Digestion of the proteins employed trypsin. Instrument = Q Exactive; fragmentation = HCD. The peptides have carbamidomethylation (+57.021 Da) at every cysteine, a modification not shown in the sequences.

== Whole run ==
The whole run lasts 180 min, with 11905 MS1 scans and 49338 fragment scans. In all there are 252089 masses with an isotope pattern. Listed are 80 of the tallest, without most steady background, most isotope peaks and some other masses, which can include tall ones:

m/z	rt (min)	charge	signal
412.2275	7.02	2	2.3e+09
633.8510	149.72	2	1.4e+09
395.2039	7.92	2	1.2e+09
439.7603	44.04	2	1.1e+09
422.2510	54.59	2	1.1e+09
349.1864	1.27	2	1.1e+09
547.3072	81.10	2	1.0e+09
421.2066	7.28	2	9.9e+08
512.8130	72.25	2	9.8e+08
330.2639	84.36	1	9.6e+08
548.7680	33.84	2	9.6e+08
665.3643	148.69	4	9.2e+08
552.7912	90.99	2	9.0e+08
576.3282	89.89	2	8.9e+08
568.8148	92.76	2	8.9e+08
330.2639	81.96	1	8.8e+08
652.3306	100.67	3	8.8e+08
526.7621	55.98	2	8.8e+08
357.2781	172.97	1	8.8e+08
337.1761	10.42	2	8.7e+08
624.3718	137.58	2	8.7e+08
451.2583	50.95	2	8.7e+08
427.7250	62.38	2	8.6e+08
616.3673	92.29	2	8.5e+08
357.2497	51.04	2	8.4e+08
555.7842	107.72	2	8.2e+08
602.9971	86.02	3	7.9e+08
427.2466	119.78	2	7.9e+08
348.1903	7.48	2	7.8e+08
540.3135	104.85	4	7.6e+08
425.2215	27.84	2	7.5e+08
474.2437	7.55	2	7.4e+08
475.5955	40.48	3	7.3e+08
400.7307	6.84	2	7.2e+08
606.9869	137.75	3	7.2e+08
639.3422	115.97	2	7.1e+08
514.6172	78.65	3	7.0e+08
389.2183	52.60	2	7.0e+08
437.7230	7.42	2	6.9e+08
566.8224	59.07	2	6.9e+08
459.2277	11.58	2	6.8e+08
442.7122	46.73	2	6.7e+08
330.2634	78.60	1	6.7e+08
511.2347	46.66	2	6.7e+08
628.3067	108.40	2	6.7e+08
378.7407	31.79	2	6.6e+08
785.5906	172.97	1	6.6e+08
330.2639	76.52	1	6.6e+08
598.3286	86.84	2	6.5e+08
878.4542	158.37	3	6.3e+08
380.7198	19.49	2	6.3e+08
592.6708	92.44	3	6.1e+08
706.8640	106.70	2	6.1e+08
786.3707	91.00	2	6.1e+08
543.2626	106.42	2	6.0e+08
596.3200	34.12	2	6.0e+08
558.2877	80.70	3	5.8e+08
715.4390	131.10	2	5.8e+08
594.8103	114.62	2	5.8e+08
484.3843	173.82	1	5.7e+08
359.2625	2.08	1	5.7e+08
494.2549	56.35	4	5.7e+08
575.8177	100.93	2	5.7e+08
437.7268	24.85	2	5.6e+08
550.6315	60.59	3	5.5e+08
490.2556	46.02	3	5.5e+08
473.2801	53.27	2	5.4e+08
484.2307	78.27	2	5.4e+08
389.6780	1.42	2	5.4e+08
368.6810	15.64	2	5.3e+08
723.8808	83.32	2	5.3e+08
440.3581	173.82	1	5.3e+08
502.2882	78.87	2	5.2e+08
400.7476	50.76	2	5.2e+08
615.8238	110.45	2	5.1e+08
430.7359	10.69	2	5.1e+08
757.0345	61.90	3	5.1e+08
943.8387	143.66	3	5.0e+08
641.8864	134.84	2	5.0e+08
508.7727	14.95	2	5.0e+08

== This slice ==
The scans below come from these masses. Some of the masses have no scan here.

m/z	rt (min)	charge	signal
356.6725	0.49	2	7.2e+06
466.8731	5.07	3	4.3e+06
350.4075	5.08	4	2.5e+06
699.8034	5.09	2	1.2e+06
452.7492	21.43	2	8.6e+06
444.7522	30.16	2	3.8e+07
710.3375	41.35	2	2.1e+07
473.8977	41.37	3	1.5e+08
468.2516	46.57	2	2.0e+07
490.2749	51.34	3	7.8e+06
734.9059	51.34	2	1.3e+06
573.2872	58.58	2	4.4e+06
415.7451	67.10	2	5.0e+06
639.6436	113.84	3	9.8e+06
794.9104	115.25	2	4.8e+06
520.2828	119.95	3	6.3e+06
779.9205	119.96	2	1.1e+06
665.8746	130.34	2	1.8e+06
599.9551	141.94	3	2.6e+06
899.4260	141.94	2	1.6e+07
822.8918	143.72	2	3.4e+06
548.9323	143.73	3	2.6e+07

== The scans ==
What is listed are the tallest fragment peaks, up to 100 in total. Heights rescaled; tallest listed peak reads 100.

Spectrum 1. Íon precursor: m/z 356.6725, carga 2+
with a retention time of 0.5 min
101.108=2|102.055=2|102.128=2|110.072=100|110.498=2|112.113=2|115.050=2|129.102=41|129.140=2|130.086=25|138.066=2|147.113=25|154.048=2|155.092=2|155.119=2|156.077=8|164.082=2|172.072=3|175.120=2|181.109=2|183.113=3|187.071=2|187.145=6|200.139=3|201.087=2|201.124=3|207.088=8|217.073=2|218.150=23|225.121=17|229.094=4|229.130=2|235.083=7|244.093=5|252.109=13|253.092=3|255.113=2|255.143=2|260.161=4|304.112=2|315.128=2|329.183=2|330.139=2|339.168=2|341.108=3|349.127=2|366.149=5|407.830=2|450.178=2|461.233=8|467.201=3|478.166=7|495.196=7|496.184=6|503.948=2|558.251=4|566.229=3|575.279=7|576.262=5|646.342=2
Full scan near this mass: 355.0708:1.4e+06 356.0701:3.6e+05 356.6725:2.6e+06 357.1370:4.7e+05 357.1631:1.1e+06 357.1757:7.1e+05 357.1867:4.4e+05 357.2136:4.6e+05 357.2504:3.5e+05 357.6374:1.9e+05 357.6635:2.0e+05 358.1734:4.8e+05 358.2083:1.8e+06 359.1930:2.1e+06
ID: HNGGEAK (confidence 0.98)
Peak annotations: 101.108 is imm K, 102.055 is imm E, 110.072 is imm H, 115.050 is int GG, 129.102 is y1-H2O, 130.086 is y1-NH3, 147.113 is y1, 172.072 is int NG, 187.071 is int GE, 200.139 is y2-H2O, 201.087 is int EA, 201.124 is y2-NH3, 218.150 is y2, 229.094 is int NGG, 235.083 is b2-NH3, 244.093 is int GGE, 252.109 is b2, 315.128 is int GGEA, 329.183 is y3-H2O, 349.127 is b4-NH3, 366.149 is b4, 461.233 is y5, 467.201 is a5, 478.166 is b5-NH3, 495.196 is b5, 558.251 is y6-NH3, 566.229 is b6, 575.279 is y6

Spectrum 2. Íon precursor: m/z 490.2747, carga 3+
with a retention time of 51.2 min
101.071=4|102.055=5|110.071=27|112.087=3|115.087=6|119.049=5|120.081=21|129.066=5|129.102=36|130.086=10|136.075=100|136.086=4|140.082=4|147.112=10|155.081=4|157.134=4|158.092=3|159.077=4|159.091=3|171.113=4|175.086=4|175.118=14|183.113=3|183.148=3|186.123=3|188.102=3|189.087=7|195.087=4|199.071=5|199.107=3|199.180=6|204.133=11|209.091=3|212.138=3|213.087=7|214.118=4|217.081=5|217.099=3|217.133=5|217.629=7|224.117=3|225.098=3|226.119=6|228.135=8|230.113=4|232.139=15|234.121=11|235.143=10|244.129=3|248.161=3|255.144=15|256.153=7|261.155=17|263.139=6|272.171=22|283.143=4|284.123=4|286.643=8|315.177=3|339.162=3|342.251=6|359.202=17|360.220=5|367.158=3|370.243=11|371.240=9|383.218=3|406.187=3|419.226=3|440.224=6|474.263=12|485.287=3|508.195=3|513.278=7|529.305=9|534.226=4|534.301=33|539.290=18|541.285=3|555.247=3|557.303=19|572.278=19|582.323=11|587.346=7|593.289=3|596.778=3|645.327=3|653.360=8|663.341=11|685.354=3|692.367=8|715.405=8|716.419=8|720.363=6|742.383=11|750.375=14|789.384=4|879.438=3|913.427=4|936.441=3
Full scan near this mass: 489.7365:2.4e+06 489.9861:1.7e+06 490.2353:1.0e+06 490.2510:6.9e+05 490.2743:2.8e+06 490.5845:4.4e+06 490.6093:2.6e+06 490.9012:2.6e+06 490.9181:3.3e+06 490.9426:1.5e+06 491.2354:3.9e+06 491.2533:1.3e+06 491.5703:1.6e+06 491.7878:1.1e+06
ID: KAGIPDATGAINVNK (confidence 0.99)
Peak annotations: 120.081 is b3-H2O++, 129.102 is y1-H2O, 130.086 is y1-NH3, 147.112 is y1, 183.113 is b2-NH3, 244.129 is y2-NH3, 261.155 is y2, 342.251 is a4, 360.220 is y3, 370.243 is b4, 474.263 is y4, 541.285 is y11-H2O++, 582.323 is b6, 587.346 is y5, 653.360 is b7, 715.405 is y7

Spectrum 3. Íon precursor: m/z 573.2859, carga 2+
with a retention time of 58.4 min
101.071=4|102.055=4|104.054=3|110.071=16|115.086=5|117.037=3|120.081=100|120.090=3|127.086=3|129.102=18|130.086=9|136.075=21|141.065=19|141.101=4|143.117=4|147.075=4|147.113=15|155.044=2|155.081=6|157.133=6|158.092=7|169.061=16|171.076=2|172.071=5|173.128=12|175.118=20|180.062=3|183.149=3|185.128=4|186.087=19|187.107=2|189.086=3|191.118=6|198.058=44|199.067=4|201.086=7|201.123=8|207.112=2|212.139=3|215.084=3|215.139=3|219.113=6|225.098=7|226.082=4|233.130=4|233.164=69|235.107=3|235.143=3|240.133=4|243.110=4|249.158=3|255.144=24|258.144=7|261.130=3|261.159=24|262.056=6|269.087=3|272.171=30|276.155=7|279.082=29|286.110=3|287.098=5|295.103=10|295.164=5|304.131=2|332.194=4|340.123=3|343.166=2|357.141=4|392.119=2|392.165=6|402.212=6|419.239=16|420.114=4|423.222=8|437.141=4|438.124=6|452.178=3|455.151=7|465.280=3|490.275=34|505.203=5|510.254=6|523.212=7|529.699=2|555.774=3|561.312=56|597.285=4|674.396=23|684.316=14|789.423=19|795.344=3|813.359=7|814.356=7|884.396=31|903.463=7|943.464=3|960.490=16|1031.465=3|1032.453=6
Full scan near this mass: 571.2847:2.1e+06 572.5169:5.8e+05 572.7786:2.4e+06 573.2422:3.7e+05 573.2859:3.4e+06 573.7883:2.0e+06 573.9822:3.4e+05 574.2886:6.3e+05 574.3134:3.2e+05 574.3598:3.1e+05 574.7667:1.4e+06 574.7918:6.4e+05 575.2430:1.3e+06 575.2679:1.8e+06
ID: ANGNDLAAFPR (confidence 0.99)
Peak annotations: 120.081 is imm F, 157.133 is int LA-CO, 158.092 is a2, 169.061 is b2-NH3, 172.071 is int NG, 175.118 is y1, 185.128 is int LA, 186.087 is b2, 191.118 is int AF-CO, 219.113 is int AF, 225.098 is b3-H2O, 226.082 is b3-NH3, 243.110 is b3, 255.144 is y2-NH3, 272.171 is y2, 287.098 is int GND, 340.123 is b4-NH3, 402.212 is y3-NH3, 419.239 is y3, 455.151 is b5-NH3, 490.275 is y4, 561.312 is y5, 674.396 is y6, 789.423 is y7, 903.463 is y8, 943.464 is y9-NH3, 960.490 is y9

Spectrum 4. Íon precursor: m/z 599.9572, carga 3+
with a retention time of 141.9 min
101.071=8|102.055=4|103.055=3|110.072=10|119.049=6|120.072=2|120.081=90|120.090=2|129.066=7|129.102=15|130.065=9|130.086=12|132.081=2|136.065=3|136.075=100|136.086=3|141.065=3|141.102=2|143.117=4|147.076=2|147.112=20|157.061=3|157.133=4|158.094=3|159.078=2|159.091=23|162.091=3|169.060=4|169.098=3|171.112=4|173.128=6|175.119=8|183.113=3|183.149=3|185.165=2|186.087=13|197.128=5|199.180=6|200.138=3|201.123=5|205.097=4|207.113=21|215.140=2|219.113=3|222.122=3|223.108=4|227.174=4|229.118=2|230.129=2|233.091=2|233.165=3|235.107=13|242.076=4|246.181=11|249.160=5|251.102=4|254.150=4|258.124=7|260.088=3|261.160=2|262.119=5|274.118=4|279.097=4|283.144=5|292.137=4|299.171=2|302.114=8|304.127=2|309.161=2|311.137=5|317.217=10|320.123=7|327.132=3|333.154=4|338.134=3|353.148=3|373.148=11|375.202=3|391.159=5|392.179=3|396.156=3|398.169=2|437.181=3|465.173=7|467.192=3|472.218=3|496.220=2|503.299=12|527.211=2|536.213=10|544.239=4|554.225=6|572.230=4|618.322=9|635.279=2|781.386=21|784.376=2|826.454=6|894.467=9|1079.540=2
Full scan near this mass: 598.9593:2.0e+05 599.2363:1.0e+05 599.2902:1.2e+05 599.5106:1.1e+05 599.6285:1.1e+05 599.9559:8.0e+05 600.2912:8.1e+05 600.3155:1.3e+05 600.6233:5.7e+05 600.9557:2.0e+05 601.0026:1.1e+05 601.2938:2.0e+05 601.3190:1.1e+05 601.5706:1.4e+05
ID: YASSYFGQLYDWAVK (confidence 0.99)
Peak annotations: 101.071 is imm Q, 120.081 is imm F, 129.102 is y1-H2O, 130.086 is y1-NH3, 136.075 is imm Y, 141.065 is int AS-H2O, 143.117 is int AV-CO, 147.112 is y1, 159.078 is int AS, 159.091 is imm W, 171.112 is int AV, 186.087 is int GQ, 205.097 is int FG, 207.113 is a2, 223.108 is int SY-CO, 230.129 is int WA-CO, 233.091 is int SY-H2O, 235.107 is b2, 246.181 is y2, 251.102 is int SY, 258.124 is int WA, 274.118 is int DW-CO, 279.097 is int YD, 283.144 is int YF-CO, 299.171 is int GQL, 302.114 is int DW, 304.127 is b3-H2O, 311.137 is int YF, 317.217 is y3, 320.123 is int SSY-H2O, 333.154 is int FGQ, 338.134 is int SSY, 373.148 is int DWA, 391.159 is b4-H2O, 392.179 is int LYD, 398.169 is int SYF, 465.173 is int YDW, 472.218 is int DWAV, 496.220 is int YFGQ, 503.299 is y4, 536.213 is int YDWA, 544.239 is a5, 554.225 is b5-H2O, 572.230 is b5, 618.322 is y5, 781.386 is y6, 894.467 is y7, 1079.540 is y9

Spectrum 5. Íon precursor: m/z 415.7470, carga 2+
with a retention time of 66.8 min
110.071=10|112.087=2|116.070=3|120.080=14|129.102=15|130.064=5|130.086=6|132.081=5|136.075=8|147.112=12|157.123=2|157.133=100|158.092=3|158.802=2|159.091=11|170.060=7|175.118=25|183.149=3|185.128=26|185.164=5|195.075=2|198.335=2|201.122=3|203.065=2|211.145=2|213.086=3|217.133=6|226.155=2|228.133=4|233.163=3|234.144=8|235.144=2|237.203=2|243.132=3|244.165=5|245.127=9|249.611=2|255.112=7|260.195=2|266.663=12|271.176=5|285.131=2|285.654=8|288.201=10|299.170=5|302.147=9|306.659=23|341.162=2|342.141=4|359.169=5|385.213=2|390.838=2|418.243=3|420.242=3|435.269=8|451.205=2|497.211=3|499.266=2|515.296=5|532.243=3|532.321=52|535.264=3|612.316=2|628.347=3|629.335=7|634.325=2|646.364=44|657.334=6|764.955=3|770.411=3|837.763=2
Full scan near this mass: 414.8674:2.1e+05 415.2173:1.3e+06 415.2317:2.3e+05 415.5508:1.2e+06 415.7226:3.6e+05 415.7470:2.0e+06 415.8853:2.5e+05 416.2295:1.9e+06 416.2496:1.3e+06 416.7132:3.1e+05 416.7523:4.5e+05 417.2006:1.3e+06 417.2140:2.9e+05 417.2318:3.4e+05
ID: AINPFIR (confidence 0.80); or something unlisted (confidence 0.20)
Peak annotations: 112.087 is imm R-NH3, 120.080 is imm F, 157.133 is a2, 158.092 is y1-NH3, 175.118 is y1, 185.128 is b2, 217.133 is int PF-CO, 228.133 is int IN, 245.127 is int PF, 266.663 is y4++, 271.176 is a3, 288.201 is y2, 299.170 is b3, 359.169 is int NPF, 418.243 is y3-NH3, 435.269 is y3, 515.296 is y4-NH3, 532.321 is y4, 629.335 is y5-NH3, 646.364 is y5

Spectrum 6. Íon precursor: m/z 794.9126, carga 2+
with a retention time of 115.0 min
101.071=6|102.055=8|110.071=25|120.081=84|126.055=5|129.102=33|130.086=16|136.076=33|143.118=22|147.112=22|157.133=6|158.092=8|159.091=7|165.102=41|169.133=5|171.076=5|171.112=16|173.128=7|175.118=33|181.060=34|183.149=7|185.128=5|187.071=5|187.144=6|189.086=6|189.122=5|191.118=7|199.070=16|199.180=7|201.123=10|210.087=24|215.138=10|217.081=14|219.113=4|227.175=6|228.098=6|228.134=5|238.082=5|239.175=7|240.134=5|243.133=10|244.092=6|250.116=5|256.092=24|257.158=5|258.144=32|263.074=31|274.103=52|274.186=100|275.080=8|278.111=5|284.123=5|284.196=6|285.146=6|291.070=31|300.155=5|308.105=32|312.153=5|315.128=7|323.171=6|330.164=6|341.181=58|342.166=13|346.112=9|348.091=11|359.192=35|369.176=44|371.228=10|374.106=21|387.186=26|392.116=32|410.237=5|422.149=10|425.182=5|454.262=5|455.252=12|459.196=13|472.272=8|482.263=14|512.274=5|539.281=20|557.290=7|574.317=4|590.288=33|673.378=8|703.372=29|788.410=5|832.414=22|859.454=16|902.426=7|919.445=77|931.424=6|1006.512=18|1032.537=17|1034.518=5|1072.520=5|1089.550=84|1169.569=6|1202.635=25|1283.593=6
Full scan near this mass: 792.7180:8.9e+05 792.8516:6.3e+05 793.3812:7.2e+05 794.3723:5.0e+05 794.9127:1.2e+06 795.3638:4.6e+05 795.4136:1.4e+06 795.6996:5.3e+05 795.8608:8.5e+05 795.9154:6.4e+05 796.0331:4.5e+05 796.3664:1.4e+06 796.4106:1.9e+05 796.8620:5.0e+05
ID: ESGLLGLSEISNDVR (confidence 0.99)
Peak annotations: 102.055 is a1, 158.092 is y1-NH3, 175.118 is y1, 189.086 is a2, 199.070 is b2-H2O, 217.081 is b2, 240.134 is int SGL-H2O, 256.092 is b3-H2O, 257.158 is y2-NH3, 258.144 is int SGL, 274.103 is b3, 274.186 is y2, 284.196 is int GLL, 312.153 is int LSE-H2O, 330.164 is int LSE, 359.192 is a4, 369.176 is b4-H2O, 371.228 is int SGLL, 387.186 is b4, 482.263 is b5-H2O, 539.281 is b6-H2O, 557.290 is b6, 590.288 is y5, 703.372 is y6, 832.414 is y7, 902.426 is y8-NH3, 919.445 is y8, 1032.537 is y9, 1072.520 is y10-NH3, 1089.550 is y10, 1202.635 is y11

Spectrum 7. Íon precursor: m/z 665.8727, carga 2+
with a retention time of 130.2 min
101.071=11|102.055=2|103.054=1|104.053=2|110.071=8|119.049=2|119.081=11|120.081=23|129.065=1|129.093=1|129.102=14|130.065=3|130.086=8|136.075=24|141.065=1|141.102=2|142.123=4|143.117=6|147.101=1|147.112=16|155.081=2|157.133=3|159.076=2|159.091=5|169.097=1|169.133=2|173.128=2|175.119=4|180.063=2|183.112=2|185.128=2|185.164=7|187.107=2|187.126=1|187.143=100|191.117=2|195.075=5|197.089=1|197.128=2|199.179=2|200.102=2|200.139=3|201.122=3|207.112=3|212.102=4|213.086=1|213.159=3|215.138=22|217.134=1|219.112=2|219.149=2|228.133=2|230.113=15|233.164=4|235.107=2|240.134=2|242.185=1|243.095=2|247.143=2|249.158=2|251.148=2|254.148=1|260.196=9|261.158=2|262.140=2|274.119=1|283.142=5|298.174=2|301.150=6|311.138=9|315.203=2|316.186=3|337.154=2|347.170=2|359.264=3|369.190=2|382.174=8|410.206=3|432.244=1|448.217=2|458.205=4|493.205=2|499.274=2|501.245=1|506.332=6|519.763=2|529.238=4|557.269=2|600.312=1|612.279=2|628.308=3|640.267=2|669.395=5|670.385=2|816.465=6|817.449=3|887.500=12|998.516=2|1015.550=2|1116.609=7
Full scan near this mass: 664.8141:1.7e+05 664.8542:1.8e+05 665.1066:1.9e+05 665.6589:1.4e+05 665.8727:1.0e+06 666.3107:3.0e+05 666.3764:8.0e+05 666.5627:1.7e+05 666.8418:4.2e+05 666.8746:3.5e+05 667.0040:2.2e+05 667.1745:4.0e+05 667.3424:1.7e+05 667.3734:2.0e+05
ID: TITQAFYFVLK (confidence 0.99)
Peak annotations: 101.071 is imm Q, 120.081 is imm F, 129.102 is y1-H2O, 130.086 is y1-NH3, 136.075 is imm Y, 147.112 is y1, 185.164 is int VL-CO, 187.143 is a2, 191.117 is int AF-CO, 197.128 is b2-H2O, 200.102 is int QA, 212.102 is int TQ-H2O, 213.159 is int VL, 215.138 is b2, 219.112 is int AF, 219.149 is int FV-CO, 230.113 is int TQ, 242.185 is y2-H2O, 247.143 is int FV, 260.196 is y2, 283.142 is int FY-CO, 298.174 is b3-H2O, 301.150 is int TQA, 311.138 is int FY, 316.186 is b3, 347.170 is int QAF, 359.264 is y3, 382.174 is int AFY, 410.206 is int YFV, 448.217 is int TQAF, 458.205 is int FYF, 506.332 is y4, 669.395 is y5, 816.465 is y6, 887.500 is y7, 1015.550 is y8, 1116.609 is y9

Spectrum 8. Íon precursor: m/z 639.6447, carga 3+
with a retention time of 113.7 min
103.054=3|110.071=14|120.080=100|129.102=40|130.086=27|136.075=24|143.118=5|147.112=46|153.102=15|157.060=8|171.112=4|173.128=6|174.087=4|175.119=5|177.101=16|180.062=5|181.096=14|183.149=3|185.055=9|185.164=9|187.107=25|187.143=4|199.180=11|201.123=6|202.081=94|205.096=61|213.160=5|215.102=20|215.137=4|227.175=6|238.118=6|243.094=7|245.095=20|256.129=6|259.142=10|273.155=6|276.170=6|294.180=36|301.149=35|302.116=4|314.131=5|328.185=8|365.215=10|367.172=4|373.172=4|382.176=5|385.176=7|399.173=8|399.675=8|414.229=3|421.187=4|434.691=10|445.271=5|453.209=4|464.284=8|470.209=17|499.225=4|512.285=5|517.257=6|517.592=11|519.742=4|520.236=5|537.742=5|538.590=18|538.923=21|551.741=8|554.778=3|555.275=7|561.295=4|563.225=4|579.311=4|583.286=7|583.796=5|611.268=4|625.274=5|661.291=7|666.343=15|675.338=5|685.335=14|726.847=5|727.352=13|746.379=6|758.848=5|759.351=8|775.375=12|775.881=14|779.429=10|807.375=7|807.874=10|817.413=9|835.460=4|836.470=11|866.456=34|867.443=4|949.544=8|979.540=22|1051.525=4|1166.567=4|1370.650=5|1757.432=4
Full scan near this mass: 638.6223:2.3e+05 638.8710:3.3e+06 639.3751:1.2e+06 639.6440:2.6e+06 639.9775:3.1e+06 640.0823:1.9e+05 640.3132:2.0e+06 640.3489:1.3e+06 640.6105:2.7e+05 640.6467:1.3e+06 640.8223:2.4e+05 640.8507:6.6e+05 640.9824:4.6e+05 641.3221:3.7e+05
ID: FGVPM[Oxidation]GFGGPHAAYFAFK (confidence 0.99)
Peak annotations: 110.071 is imm H, 120.080 is imm F, 129.102 is y1-H2O, 130.086 is y1-NH3, 136.075 is imm Y, 147.112 is y1, 177.101 is a2, 205.096 is b2, 276.170 is a3, 294.180 is y2, 302.116 is int PM[Oxidation]G, 365.215 is y3, 453.209 is int AAYF, 512.285 is y4, 554.778 is y10++, 563.225 is int PM[Oxidation]GFGG, 583.286 is y11++, 675.338 is y5, 685.335 is y13++, 726.847 is y14-CH4SO++, 746.379 is y6, 758.848 is y14++, 759.351 is y14++ isotope, 775.375 is y15-CH4SO++, 775.881 is y15-CH4SO++ isotope, 807.375 is y15++, 807.874 is y15++ isotope, 817.413 is y7, 1051.525 is y9

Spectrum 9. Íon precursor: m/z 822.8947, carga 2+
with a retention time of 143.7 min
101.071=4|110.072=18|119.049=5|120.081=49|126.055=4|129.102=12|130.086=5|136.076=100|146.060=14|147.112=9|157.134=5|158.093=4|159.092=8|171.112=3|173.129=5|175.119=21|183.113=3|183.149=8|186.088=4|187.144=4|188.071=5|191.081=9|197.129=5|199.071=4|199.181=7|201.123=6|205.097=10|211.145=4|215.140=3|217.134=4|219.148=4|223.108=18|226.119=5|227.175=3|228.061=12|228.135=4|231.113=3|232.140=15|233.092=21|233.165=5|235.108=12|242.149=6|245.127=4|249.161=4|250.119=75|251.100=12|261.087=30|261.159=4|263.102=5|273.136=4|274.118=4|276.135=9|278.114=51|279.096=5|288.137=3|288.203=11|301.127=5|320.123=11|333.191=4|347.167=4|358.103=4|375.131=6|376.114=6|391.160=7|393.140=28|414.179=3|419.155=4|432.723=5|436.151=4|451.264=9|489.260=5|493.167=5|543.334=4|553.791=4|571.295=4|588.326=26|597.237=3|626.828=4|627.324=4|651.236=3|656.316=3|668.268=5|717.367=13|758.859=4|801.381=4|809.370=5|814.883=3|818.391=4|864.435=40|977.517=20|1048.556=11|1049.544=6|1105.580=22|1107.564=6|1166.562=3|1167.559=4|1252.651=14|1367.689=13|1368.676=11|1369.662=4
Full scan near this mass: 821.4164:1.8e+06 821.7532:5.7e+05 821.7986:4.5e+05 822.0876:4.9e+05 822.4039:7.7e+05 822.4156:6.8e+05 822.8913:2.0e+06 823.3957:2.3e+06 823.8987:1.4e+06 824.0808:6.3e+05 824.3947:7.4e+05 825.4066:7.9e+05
ID: NYDFGAIFEHYLR (confidence 0.99)
Peak annotations: 110.072 is imm H, 120.081 is imm F, 136.076 is imm Y, 158.093 is y1-NH3, 175.119 is y1, 205.097 is int FG, 233.165 is int IF-CO, 235.108 is int DF-CO, 242.149 is int GAI, 250.119 is a2, 261.087 is b2-NH3, 261.159 is int IF, 263.102 is int DF, 273.136 is int HY-CO, 276.135 is int FGA, 278.114 is b2, 279.096 is int YD, 288.203 is y2, 301.127 is int HY, 320.123 is int DFG, 375.131 is b3-H2O, 376.114 is b3-NH3, 391.160 is int DFGA, 393.140 is b3, 414.179 is int FEH, 432.723 is y6++, 451.264 is y3, 489.260 is y7++, 571.295 is y4-NH3, 588.326 is y4, 597.237 is b5, 626.828 is y10++, 627.324 is y10++ isotope, 651.236 is b6-NH3, 668.268 is b6, 717.367 is y5, 864.435 is y6, 977.517 is y7, 1048.556 is y8, 1105.580 is y9, 1252.651 is y10, 1367.689 is y11

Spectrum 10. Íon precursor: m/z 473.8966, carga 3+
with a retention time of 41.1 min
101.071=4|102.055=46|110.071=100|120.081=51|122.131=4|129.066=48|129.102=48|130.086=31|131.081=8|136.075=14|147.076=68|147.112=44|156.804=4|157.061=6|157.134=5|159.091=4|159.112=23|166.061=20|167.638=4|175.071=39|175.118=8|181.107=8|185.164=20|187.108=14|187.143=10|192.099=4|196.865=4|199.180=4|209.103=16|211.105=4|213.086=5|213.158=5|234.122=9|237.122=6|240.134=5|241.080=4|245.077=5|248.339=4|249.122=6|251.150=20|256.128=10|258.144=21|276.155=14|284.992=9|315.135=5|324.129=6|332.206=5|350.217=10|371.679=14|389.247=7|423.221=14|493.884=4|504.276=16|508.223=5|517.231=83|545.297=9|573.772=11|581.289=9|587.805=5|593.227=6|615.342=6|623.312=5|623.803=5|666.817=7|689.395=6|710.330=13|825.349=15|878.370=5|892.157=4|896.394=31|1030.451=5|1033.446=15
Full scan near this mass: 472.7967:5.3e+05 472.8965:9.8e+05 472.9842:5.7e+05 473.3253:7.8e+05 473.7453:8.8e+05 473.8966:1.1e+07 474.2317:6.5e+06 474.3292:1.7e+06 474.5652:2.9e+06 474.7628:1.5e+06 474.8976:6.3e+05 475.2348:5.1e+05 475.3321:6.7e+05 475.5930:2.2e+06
ID: SSVIHADEGTFEK (confidence 0.99)
Peak annotations: 102.055 is imm E, 110.071 is imm H, 120.081 is imm F, 129.102 is y1-H2O, 130.086 is y1-NH3, 147.076 is a2, 147.112 is y1, 157.061 is b2-H2O, 159.112 is int SV-CO, 175.071 is b2, 181.107 is int HA-CO, 185.164 is int VI-CO, 187.108 is int SV, 209.103 is int HA, 213.158 is int VI, 245.077 is int DE, 249.122 is int TF, 251.150 is int IH, 256.128 is b3-H2O, 258.144 is y2-H2O, 276.155 is y2, 324.129 is int HAD, 350.217 is int VIH, 423.221 is y3, 508.223 is y9-H2O++, 517.231 is y9++, 573.772 is y10++, 581.289 is y5, 623.312 is y11++, 666.817 is y12++, 710.330 is y6, 825.349 is y7, 878.370 is y8-H2O, 896.394 is b9, 1033.446 is y9

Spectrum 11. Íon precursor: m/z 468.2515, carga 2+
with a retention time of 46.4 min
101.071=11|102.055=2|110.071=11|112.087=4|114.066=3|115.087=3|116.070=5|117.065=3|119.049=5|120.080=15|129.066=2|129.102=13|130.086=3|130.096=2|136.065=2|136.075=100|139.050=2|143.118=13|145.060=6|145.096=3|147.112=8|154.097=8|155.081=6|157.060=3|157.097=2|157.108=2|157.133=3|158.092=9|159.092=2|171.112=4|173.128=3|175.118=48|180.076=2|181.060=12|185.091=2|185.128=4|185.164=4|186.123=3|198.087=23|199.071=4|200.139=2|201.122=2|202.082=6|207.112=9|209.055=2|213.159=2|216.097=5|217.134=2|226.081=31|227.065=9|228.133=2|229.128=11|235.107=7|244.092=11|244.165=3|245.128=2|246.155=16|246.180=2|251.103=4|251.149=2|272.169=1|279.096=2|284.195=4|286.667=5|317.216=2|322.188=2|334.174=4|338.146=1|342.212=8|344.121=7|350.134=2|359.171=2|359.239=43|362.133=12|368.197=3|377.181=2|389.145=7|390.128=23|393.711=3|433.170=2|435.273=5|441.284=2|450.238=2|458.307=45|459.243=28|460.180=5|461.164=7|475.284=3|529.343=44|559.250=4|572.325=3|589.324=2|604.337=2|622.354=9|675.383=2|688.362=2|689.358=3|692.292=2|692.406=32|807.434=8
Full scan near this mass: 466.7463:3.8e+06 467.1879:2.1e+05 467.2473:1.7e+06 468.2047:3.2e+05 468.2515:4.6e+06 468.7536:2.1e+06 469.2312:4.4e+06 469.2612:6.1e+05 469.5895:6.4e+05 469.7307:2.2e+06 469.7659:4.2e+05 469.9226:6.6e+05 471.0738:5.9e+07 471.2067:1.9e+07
ID: QDYAVLAR (confidence 0.99)
Peak annotations: 101.071 is a1, 112.087 is imm R-NH3, 136.075 is imm Y, 143.118 is int AV-CO, 157.108 is y1-H2O, 157.133 is int LA-CO, 158.092 is y1-NH3, 171.112 is int AV, 175.118 is y1, 185.128 is int LA, 185.164 is int VL-CO, 207.112 is int YA-CO, 213.159 is int VL, 216.097 is a2, 226.081 is b2-H2O, 227.065 is b2-NH3, 229.128 is y2-NH3, 235.107 is int YA, 244.092 is b2, 246.155 is y2, 251.103 is int DY-CO, 279.096 is int DY, 284.195 is int AVL, 334.174 is int YAV, 342.212 is y3-NH3, 350.134 is int DYA, 359.239 is y3, 389.145 is b3-H2O, 390.128 is b3-NH3, 441.284 is y4-NH3, 458.307 is y4, 459.243 is prec-H2O++, 460.180 is b4-H2O, 461.164 is b4-NH3, 529.343 is y5, 559.250 is b5-H2O, 675.383 is y6-NH3, 692.406 is y6, 807.434 is y7

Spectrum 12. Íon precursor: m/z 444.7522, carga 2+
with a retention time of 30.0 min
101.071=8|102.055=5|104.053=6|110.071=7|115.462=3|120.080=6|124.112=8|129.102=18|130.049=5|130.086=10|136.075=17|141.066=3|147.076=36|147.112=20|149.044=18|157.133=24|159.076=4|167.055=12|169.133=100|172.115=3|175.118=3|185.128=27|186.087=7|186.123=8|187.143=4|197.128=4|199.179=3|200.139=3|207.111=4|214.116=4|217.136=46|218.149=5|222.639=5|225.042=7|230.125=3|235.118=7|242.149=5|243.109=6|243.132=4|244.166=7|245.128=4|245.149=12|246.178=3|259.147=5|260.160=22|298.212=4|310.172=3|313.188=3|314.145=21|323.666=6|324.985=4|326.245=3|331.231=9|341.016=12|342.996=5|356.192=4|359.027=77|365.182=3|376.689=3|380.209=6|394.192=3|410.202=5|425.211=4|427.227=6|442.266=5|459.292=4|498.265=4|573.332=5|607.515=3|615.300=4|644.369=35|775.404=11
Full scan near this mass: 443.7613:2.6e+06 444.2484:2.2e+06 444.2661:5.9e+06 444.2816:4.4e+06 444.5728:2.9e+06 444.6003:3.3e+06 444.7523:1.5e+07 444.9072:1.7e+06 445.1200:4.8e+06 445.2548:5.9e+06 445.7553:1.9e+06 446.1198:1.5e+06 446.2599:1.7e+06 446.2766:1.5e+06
ID: LMANQLAK (confidence 0.99)
Peak annotations: 101.071 is imm Q, 104.053 is imm M, 129.102 is y1-H2O, 130.086 is y1-NH3, 147.112 is y1, 200.139 is y2-H2O, 217.136 is a2, 218.149 is y2, 245.128 is b2, 313.188 is int QLA, 314.145 is int ANQ, 331.231 is y3, 356.192 is int NQL, 427.227 is int ANQL, 442.266 is y4-NH3, 459.292 is y4, 573.332 is y5, 644.369 is y6, 775.404 is y7

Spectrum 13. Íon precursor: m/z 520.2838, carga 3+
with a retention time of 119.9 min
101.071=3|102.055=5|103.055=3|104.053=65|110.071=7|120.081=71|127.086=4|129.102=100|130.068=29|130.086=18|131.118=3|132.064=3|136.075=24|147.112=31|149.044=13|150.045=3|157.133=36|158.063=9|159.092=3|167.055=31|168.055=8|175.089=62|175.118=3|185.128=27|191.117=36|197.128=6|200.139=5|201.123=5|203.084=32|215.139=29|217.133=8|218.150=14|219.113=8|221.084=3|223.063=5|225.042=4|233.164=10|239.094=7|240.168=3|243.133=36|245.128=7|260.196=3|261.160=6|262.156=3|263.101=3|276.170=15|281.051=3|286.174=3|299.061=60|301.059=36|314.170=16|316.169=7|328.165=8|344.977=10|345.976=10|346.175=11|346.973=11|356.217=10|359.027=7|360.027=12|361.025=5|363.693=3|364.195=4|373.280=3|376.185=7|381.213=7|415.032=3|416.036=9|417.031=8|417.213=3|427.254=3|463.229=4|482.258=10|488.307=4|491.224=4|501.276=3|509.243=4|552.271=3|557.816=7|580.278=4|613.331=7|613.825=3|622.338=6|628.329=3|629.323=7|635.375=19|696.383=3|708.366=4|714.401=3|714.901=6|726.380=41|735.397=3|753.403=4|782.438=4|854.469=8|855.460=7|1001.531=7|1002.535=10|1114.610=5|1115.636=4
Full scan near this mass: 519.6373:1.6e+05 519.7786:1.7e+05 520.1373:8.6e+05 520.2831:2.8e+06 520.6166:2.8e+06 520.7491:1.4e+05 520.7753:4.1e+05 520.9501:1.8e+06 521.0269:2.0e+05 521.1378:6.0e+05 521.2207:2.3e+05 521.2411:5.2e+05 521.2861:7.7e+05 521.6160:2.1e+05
ID: MALELFKPFTYAK (confidence 0.99)
Peak annotations: 102.055 is imm E, 104.053 is imm M, 120.081 is imm F, 129.102 is y1-H2O, 130.086 is y1-NH3, 136.075 is imm Y, 147.112 is y1, 175.089 is a2, 200.139 is y2-H2O, 201.123 is y2-NH3, 203.084 is b2, 218.150 is y2, 314.170 is int ALE, 316.169 is b3, 328.165 is int PFT-H2O, 346.175 is int PFT, 356.217 is int LEL, 363.693 is y6++, 381.213 is y3, 427.254 is int ALEL, 482.258 is y4, 501.276 is y8++, 557.816 is y9++, 580.278 is int PFTYA, 613.331 is y10-H2O++, 613.825 is y10-NH3++, 622.338 is y10++, 629.323 is y5, 708.366 is y6-H2O, 714.401 is y12++, 726.380 is y6, 854.469 is y7, 1001.531 is y8, 1114.610 is y9

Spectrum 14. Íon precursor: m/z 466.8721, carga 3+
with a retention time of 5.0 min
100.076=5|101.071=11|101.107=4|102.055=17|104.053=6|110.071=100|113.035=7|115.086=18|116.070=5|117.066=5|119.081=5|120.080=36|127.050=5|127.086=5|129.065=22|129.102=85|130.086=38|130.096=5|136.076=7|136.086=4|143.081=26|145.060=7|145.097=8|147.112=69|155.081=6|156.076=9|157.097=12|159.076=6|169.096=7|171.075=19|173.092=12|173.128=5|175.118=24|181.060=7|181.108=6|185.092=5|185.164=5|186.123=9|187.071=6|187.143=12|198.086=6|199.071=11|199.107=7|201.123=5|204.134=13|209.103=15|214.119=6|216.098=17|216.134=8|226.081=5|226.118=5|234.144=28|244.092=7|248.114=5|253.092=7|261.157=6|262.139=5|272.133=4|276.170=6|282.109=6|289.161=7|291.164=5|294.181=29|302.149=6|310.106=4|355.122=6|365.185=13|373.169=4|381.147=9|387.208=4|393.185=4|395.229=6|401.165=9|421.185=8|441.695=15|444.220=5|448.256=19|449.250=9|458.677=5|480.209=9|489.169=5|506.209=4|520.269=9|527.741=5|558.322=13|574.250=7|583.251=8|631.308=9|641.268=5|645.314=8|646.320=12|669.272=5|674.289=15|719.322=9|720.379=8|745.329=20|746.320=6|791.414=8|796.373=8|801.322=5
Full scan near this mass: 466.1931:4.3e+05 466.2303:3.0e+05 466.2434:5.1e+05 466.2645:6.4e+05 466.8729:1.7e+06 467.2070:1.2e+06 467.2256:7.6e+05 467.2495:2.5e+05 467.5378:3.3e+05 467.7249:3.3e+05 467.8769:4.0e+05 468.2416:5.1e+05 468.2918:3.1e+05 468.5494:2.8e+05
ID: TNETAHAGHDMSK (confidence 0.99)
Peak annotations: 101.107 is imm K, 102.055 is imm E, 104.053 is imm M, 110.071 is imm H, 129.102 is y1-H2O, 130.086 is y1-NH3, 147.112 is y1, 198.086 is b2-H2O, 199.071 is b2-NH3, 216.098 is b2, 216.134 is y2-H2O, 234.144 is y2, 365.185 is y3, 373.169 is y7++, 441.695 is y8++, 480.209 is y4, 527.741 is y10++, 583.251 is y11-H2O++, 674.289 is y6, 745.329 is y7

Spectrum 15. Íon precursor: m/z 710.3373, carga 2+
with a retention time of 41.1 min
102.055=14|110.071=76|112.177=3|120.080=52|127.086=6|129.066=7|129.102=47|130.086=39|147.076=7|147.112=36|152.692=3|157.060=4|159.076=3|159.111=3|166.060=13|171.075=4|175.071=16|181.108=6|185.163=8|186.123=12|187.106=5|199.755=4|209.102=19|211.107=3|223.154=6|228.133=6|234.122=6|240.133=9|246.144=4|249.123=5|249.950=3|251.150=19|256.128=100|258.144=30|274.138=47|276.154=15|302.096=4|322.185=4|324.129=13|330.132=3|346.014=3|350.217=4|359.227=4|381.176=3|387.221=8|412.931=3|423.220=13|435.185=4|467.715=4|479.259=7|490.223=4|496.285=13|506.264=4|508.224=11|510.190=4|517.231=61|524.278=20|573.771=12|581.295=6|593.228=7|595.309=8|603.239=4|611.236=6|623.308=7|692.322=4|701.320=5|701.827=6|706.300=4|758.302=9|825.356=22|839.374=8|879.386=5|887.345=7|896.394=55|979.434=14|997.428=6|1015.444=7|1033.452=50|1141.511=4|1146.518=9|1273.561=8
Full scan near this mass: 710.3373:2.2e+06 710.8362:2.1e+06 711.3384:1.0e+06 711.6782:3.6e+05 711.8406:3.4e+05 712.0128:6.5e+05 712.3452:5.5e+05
The same neutral mass as scan 10, in a different charge state and at about the same time. Shared peaks include scan 10's y2, y3, y5, y7, y9, y9++, y10++ and y11++.
ID: SSVIHADEGTFEK (confidence 0.99)
Peak annotations: 102.055 is imm E, 110.071 is imm H, 120.080 is imm F, 129.102 is y1-H2O, 130.086 is y1-NH3, 147.076 is a2, 147.112 is y1, 157.060 is b2-H2O, 159.076 is int GT, 159.111 is int SV-CO, 175.071 is b2, 181.108 is int HA-CO, 187.106 is int SV, 209.102 is int HA, 223.154 is int IH-CO, 246.144 is a3, 249.123 is int TF, 251.150 is int IH, 256.128 is b3-H2O, 258.144 is y2-H2O, 274.138 is b3, 276.154 is y2, 302.096 is int DEG, 322.185 is int IHA, 324.129 is int HAD, 350.217 is int VIH, 359.227 is a4, 387.221 is b4, 423.220 is y3, 435.185 is int EGTF, 490.223 is b10-H2O++, 496.285 is a5, 506.264 is b5-H2O, 508.224 is y9-H2O++, 517.231 is y9++, 524.278 is b5, 573.771 is y10++, 581.295 is y5, 595.309 is b6, 623.308 is y11++, 692.322 is y6-H2O, 701.827 is prec-NH3++, 825.356 is y7, 839.374 is b8, 896.394 is b9, 979.434 is b10-H2O, 1015.444 is y9-H2O, 1033.452 is y9, 1273.561 is b12

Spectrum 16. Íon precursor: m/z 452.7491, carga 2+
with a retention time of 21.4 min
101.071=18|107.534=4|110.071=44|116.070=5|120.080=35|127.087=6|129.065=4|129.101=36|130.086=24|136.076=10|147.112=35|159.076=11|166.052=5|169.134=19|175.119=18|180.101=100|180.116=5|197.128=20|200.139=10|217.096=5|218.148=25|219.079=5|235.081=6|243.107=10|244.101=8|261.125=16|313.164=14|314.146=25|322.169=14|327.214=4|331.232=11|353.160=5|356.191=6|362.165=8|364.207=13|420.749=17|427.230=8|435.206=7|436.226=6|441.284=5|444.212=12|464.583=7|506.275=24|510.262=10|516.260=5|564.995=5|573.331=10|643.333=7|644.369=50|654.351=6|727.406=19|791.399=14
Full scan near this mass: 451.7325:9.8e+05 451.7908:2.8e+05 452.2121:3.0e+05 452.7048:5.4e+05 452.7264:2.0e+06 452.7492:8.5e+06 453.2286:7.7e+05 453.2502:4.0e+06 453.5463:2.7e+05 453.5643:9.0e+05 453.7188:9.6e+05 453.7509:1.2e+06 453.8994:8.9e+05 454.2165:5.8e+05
Relative to scan 12, this peptide measures about 15.99 Da heavier. Recurring here: that scan's y1, y2, y3, y5 and y6. Moved by the same mass: scan 12's b2 to 261.125, y7 to 791.399.
ID: LM[Oxidation]ANQLAK (confidence 0.95)
Peak annotations: 101.071 is imm Q, 129.101 is y1-H2O, 130.086 is y1-NH3, 147.112 is y1, 197.128 is b2-CH4SO, 200.139 is y2-H2O, 218.148 is y2, 261.125 is b2, 314.146 is int ANQ, 331.232 is y3, 356.191 is int NQL, 420.749 is prec-CH4SO++, 427.230 is int ANQL, 510.262 is b5-CH4SO, 573.331 is y5, 644.369 is y6, 727.406 is y7-CH4SO, 791.399 is y7

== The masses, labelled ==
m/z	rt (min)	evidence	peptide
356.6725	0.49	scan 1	HNGGEAK
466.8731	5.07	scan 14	TNETAHAGHDMSK
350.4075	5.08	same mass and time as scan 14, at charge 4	TNETAHAGHDMSK
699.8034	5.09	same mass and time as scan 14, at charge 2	TNETAHAGHDMSK
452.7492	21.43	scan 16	LM[Oxidation]ANQLAK
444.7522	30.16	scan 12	LMANQLAK
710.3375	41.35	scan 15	SSVIHADEGTFEK
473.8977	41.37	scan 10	SSVIHADEGTFEK
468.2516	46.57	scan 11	QDYAVLAR
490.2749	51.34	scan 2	KAGIPDATGAINVNK
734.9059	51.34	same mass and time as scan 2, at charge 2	KAGIPDATGAINVNK
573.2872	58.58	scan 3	ANGNDLAAFPR
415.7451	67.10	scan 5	AINPFIR (uncertain)
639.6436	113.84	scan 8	FGVPM[Oxidation]GFGGPHAAYFAFK
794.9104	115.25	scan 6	ESGLLGLSEISNDVR
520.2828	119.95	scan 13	MALELFKPFTYAK
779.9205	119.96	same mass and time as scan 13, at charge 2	MALELFKPFTYAK
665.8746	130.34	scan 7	TITQAFYFVLK
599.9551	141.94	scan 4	YASSYFGQLYDWAVK
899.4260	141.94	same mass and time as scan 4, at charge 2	YASSYFGQLYDWAVK
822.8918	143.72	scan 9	NYDFGAIFEHYLR
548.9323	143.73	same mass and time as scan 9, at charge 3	NYDFGAIFEHYLR